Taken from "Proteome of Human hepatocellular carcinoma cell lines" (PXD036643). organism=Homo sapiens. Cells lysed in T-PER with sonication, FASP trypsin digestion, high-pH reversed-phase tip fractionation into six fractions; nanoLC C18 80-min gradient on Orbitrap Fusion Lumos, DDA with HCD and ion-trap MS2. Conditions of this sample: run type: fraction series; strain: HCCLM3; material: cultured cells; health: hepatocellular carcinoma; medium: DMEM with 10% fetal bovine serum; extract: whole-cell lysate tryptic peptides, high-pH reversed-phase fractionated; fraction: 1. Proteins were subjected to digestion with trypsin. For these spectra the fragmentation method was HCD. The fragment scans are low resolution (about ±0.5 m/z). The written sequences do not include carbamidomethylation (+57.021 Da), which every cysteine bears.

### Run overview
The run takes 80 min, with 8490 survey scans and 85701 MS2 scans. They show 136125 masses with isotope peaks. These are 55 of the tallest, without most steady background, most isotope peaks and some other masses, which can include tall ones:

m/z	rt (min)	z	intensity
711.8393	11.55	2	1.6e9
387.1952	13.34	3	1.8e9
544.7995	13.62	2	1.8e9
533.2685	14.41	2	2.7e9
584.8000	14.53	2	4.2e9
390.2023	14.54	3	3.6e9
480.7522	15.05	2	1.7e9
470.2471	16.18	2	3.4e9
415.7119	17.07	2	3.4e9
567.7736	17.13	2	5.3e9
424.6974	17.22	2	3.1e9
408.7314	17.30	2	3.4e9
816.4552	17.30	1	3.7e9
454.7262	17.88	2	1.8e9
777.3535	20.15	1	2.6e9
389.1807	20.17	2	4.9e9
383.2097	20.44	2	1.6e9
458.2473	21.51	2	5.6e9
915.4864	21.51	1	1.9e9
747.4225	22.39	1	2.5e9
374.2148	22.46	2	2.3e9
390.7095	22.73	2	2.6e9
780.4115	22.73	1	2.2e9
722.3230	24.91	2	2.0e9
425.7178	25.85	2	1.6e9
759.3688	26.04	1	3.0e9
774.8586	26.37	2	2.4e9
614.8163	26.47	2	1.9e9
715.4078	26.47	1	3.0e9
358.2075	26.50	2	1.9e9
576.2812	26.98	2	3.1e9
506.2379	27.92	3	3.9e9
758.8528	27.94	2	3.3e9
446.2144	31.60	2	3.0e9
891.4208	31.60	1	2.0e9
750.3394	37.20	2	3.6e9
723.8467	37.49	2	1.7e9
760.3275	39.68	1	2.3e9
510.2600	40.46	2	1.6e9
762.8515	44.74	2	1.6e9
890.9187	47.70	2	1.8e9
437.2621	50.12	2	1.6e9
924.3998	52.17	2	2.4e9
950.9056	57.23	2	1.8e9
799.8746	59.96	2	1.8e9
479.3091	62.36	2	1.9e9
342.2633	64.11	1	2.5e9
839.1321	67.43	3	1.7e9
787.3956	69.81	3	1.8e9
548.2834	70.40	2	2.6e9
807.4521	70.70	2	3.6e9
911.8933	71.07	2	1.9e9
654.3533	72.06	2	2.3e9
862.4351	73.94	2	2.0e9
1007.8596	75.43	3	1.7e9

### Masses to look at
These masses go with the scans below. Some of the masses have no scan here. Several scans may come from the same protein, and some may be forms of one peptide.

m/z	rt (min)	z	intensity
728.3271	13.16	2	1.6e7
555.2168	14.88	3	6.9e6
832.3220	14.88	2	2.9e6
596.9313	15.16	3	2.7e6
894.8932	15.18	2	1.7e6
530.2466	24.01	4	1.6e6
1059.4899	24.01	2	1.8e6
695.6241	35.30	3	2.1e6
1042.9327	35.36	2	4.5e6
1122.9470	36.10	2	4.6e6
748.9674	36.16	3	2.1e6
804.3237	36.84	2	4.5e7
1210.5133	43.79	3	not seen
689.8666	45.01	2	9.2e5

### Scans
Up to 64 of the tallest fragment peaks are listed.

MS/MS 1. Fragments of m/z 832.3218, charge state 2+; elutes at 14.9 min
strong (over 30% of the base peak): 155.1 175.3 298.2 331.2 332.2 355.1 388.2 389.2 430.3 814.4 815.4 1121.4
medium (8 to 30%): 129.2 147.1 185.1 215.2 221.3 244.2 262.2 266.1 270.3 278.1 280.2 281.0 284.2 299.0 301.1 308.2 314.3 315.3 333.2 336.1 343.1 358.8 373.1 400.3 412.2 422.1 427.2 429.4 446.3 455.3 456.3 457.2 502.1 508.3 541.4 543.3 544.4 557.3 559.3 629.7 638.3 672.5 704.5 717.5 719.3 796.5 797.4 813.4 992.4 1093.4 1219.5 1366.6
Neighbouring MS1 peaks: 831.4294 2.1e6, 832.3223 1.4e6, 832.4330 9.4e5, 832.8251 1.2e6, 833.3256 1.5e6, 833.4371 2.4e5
Leading candidate: HCFNCGSEEHQMK
Chance of being right: 99%
What each peak is: 147.1 = y1 | 278.1 = y2 | 543.3 = y4 | 672.5 = y5 | 1219.5 = y10 | 1366.6 = y11 | 298.2 = b2 | 559.3 = b4 | 719.3 = b5 | 992.4 = b8 | 1121.4 = b9 | 129.2 = y1-H2O | 388.2 = y3-H2O | 280.2 = b2-H2O | 427.2 = b3-H2O | 541.4 = b4-H2O | 270.3 = a2

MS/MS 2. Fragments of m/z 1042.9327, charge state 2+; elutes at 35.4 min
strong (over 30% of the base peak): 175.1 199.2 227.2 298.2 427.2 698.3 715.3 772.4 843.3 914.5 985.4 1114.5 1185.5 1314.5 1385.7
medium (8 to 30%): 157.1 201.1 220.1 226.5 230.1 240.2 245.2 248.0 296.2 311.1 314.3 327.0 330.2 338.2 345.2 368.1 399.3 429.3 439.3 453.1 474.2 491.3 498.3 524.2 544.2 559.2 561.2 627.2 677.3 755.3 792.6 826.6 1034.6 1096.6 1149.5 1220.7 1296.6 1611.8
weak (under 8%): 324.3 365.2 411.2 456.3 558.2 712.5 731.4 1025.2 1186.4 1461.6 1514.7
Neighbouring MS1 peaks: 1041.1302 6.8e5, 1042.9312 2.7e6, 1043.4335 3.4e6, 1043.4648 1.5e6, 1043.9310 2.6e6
Leading candidate: CSPEPEAEAEAAAGPGPCER
Chance of being right: 99%
What each peak is: 175.1 = y1 | 561.2 = y4 | 715.3 = y6 | 772.4 = y7 | 843.3 = y8 | 914.5 = y9 | 985.4 = y10 | 1114.5 = y11 | 558.2 = y11++ | 1185.5 = y12 | 1314.5 = y13 | 1385.7 = y14 | 1514.7 = y15 | 1611.8 = y16 | 248.0 = b2 | 345.2 = b3 | 474.2 = b4 | 157.1 = y1-H2O | 544.2 = y4-NH3 | 698.3 = y6-NH3 | 755.3 = y7-NH3 | 1296.6 = y13-H2O | 230.1 = b2-H2O | 327.0 = b3-H2O | 456.3 = b4-H2O | 220.1 = a2 | 1186.4 = y12 M+1

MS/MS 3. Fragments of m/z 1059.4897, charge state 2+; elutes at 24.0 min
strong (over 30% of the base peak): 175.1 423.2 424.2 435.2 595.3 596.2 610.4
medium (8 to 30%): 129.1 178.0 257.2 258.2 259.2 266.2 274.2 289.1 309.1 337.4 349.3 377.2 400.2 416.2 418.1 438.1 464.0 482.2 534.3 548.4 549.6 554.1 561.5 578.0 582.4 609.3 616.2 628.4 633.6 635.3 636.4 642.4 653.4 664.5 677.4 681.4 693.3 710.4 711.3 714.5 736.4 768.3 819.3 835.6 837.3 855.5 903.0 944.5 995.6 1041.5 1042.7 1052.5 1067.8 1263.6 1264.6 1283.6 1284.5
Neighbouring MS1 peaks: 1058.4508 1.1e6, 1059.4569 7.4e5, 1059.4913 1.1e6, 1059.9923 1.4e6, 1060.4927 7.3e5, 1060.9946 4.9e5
Leading candidate: KSEAGHASSPDSEVTSLCQK
Chance of being right: 99%
What each peak is: 435.2 = y3 | 548.4 = y4 | 635.3 = y5 | 736.4 = y6 | 835.6 = y7 | 1263.6 = y11 | 995.6 = y19++ | 416.2 = b4 | 610.4 = b6 | 681.4 = b7 | 768.3 = b8 | 855.5 = b9 | 1283.6 = b13 | 642.4 = b13++ | 129.1 = y1-H2O | 257.2 = y2-H2O | 258.2 = y2-NH3 | 837.3 = b9-H2O | 582.4 = a6 | 653.4 = a7 | 636.4 = y5 M+1 | 1264.6 = y11 M+1 | 1284.5 = b13 M+1

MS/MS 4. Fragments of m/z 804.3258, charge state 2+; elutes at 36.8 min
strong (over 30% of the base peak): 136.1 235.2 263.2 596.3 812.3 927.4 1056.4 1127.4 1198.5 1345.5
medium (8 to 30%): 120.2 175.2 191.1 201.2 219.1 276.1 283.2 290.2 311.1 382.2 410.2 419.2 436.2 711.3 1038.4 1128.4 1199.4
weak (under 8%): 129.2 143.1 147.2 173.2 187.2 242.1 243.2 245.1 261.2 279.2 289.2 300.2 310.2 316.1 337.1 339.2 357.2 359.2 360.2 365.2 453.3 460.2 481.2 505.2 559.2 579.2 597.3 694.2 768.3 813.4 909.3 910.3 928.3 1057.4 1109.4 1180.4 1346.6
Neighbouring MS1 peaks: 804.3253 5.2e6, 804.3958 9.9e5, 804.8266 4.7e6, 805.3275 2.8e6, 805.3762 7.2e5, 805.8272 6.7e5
Leading candidate: VYFAAEDTDCCTR
Chance of being right: 99%
What each peak is: 175.2 = y1 | 276.1 = y2 | 436.2 = y3 | 596.3 = y4 | 711.3 = y5 | 812.3 = y6 | 927.4 = y7 | 1056.4 = y8 | 1127.4 = y9 | 1198.5 = y10 | 1345.5 = y11 | 263.2 = b2 | 410.2 = b3 | 481.2 = b4 | 419.2 = y3-NH3 | 579.2 = y4-NH3 | 694.2 = y5-NH3 | 909.3 = y7-H2O | 1038.4 = y8-H2O | 1109.4 = y9-H2O | 1180.4 = y10-H2O | 245.1 = b2-H2O | 235.2 = a2 | 382.2 = a3 | 453.3 = a4 | 768.3 = a7 | 120.2 = immonium F | 136.1 = immonium Y | 597.3 = y4 M+1 | 813.4 = y6 M+1 | 928.3 = y7 M+1 | 1057.4 = y8 M+1 | 1128.4 = y9 M+1 | 1199.4 = y10 M+1 | 1346.6 = y11 M+1

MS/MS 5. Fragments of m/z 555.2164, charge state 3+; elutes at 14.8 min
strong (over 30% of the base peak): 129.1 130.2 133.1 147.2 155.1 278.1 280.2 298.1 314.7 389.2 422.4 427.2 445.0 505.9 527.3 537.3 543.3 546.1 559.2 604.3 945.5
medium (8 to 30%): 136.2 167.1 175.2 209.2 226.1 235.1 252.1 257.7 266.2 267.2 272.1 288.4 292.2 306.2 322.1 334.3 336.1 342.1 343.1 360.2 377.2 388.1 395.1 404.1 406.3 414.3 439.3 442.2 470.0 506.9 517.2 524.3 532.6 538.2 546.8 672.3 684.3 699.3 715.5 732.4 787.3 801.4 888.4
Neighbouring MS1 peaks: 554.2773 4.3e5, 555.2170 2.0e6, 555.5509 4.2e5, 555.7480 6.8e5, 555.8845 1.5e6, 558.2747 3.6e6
The same neutral mass as scan 1, in a different charge state and at about the same time. Recurring here: that scan's b2, b4, y1, y2, y4 and y5.
Leading candidate: HCFNCGSEEHQMK
Chance of being right: 99%
What each peak is: 147.2 = y1 | 278.1 = y2 | 406.3 = y3 | 543.3 = y4 | 272.1 = y4++ | 672.3 = y5 | 801.4 = y6 | 888.4 = y7 | 445.0 = y7++ | 945.5 = y8 | 298.1 = b2 | 559.2 = b4 | 360.2 = b5++ | 129.1 = y1-H2O | 427.2 = b3-H2O | 280.2 = b4++ or b2-H2O

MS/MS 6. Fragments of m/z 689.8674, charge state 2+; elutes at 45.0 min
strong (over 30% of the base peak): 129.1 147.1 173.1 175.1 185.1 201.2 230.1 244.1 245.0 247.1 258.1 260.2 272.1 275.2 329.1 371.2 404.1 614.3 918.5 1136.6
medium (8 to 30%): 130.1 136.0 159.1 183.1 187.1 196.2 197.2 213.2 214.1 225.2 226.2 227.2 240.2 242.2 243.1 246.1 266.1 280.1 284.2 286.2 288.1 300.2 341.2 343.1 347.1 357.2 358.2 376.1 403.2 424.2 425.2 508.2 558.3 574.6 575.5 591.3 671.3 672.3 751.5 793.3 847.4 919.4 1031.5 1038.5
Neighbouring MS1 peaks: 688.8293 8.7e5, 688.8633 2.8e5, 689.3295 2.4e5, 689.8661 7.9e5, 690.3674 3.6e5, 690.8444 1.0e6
Leading candidate: VIQTWHPCLPK
Chance of being right: 99%
What each peak is: 147.1 = y1 | 244.1 = y2 | 357.2 = y3 | 614.3 = y5 | 751.5 = y6 | 1038.5 = y8 | 213.2 = b2 | 341.2 = b3 | 129.1 = y1-H2O | 226.2 = y2-H2O | 424.2 = b4-H2O | 425.2 = b4-NH3 | 185.1 = a2 | 159.1 = immonium W

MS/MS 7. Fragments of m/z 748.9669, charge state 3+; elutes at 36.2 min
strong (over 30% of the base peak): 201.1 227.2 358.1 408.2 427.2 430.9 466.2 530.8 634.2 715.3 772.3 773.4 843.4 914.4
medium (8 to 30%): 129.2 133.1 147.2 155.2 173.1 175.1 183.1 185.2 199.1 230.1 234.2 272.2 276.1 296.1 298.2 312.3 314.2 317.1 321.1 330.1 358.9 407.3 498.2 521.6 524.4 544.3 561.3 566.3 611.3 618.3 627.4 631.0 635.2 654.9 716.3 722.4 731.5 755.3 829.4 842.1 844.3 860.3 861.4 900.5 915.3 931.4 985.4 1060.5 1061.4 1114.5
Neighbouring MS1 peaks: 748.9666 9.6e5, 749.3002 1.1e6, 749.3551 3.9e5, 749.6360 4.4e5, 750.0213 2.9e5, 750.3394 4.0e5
Relative to scan 2, this peptide measures about 160.03 Da heavier. The peaks in common include scan 2's y1, y4, y6, y7, y8, y9, y10 and y11. Shifted by that mass: scan 2's b2 to 408.2 (b3 here), b4 to 634.2 (b5 here).
Leading candidate: CCSPEPEAEAEAAAGPGPCER
Chance of being right: 99%
What each peak is: 175.1 = y1 | 561.3 = y4 | 618.3 = y5 | 715.3 = y6 | 358.1 = y6++ | 772.3 = y7 | 843.4 = y8 | 914.4 = y9 | 985.4 = y10 | 1114.5 = y11 | 321.1 = b2 | 408.2 = b3 | 634.2 = b5 | 860.3 = b7 | 430.9 = b7++ | 931.4 = b8 | 466.2 = b8++ | 1060.5 = b9 | 530.8 = b9++ | 566.3 = b10++ | 631.0 = b11++ | 544.3 = y4-NH3 | 755.3 = y7-NH3 | 133.1 = a1 | 635.2 = b5 M+1 | 716.3 = y6 M+1 | 773.4 = y7 M+1 | 844.3 = y8 M+1 | 861.4 = b7 M+1 | 915.3 = y9 M+1 | 1061.4 = b9 M+1

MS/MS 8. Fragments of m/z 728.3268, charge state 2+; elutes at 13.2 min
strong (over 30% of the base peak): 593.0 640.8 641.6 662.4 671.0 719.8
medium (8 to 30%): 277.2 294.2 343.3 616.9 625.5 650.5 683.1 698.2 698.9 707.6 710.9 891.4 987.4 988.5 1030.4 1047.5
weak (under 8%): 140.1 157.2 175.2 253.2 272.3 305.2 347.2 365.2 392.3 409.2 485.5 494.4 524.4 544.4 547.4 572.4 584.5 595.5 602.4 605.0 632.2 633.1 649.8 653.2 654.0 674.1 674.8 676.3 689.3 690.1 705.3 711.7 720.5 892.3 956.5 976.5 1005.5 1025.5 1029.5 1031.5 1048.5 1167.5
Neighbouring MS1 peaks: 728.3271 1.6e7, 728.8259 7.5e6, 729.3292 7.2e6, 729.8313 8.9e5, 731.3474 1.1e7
Leading candidate: no peptide assigned

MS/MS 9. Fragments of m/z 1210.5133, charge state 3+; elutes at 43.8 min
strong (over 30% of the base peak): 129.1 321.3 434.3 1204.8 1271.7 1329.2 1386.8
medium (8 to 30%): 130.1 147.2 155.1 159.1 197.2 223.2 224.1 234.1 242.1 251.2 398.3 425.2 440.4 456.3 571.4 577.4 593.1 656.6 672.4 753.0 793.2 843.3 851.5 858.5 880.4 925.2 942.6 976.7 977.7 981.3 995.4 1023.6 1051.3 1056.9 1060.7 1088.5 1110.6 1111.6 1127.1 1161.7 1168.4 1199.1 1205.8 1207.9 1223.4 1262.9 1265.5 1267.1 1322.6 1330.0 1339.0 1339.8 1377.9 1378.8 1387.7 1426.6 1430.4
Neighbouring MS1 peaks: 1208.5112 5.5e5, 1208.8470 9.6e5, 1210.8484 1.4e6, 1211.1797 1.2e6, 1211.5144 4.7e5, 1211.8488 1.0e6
Leading candidate: no reliable match

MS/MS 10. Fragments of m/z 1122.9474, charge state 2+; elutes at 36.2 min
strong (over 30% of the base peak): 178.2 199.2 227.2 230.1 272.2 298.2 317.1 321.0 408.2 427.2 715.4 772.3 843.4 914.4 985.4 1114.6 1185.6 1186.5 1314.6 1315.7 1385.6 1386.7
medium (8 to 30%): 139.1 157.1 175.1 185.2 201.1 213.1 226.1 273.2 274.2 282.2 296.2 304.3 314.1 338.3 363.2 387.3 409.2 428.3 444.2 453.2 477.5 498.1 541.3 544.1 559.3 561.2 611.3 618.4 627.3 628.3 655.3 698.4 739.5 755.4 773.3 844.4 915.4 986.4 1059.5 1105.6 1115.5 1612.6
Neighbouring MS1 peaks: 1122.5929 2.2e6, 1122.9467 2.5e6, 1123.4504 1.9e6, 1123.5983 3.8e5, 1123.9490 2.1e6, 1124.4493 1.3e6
Same neutral mass as scan 7, in a different charge state and at about the same time. Recurring here: that scan's y1, y4, y5, y6, y7, y8, y9 and y10.
Leading candidate: CCSPEPEAEAEAAAGPGPCER
Chance of being right: 99%
What each peak is: 175.1 = y1 | 304.3 = y2 | 561.2 = y4 | 618.4 = y5 | 715.4 = y6 | 772.3 = y7 | 843.4 = y8 | 914.4 = y9 | 985.4 = y10 | 1185.6 = y12 | 1314.6 = y13 | 1385.6 = y14 | 321.0 = b2 | 408.2 = b3 | 157.1 = y1-H2O | 698.4 = y6-NH3 | 409.2 = b3 M+1 | 773.3 = y7 M+1 | 844.4 = y8 M+1 | 915.4 = y9 M+1 | 986.4 = y10 M+1 | 1186.5 = y12 M+1 | 1315.7 = y13 M+1 | 1386.7 = y14 M+1

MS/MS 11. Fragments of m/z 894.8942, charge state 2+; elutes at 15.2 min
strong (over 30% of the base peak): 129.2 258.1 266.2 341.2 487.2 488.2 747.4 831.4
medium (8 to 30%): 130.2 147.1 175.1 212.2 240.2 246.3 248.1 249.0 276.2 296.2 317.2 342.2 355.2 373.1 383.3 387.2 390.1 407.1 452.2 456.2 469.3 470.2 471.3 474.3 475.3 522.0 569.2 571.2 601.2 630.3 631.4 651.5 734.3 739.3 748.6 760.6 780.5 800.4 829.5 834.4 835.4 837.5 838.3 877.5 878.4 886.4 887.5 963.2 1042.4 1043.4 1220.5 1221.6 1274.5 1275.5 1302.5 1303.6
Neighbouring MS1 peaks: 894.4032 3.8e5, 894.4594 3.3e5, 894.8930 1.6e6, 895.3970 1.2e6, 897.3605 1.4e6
Leading candidate: HKSESPCESPYPNEK
Chance of being right: 99%
What each peak is: 147.1 = y1 | 276.2 = y2 | 390.1 = y3 | 487.2 = y4 | 747.4 = y6 | 834.4 = y7 | 1220.5 = y10 | 266.2 = b2 | 569.2 = b5 | 1042.4 = b9 | 1302.5 = b11 | 129.2 = y1-H2O | 470.2 = y4-NH3 | 248.1 = b2-H2O | 471.3 = y4-NH3 M+1 | 488.2 = y4 M+1 | 748.6 = y6 M+1 | 1221.6 = y10 M+1 | 1303.6 = b11 M+1

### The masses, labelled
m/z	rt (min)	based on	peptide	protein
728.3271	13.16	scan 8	unknown	-
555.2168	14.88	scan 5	HCFNCGSEEHQMK	ZCCHC8
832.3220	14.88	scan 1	HCFNCGSEEHQMK	ZCCHC8
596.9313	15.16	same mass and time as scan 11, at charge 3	HKSESPCESPYPNEK	THOC2
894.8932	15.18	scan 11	HKSESPCESPYPNEK	THOC2
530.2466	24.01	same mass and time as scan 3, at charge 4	KSEAGHASSPDSEVTSLCQK	ZCCHC8
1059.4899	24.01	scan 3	KSEAGHASSPDSEVTSLCQK	ZCCHC8
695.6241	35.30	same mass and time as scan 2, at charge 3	CSPEPEAEAEAAAGPGPCER	SQSTM1
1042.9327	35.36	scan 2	CSPEPEAEAEAAAGPGPCER	SQSTM1
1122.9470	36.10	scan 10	CCSPEPEAEAEAAAGPGPCER	SQSTM1
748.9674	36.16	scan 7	CCSPEPEAEAEAAAGPGPCER	SQSTM1
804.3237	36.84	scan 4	VYFAAEDTDCCTR	PLSCR1
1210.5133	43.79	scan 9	unknown	-
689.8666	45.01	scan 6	VIQTWHPCLPK	PLSCR1

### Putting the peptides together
- Scans 1, 3 and 5: 2 peptides of Zinc finger CCHC domain-containing protein 8 (ZCCHC8, Q6NZY4). These scans cover residues 228-240 and 590-609 of its 707 residues.
- Scans 2, 7 and 10: 2 peptides of Sequestosome-1 (SQSTM1, Q13501). These scans cover residues 26-46 of its 440 residues.
- Scans 4 and 6: 2 peptides of Phospholipid scramblase 1 (PLSCR1, O15162). These scans cover residues 139-151 and 206-216 of its 318 residues.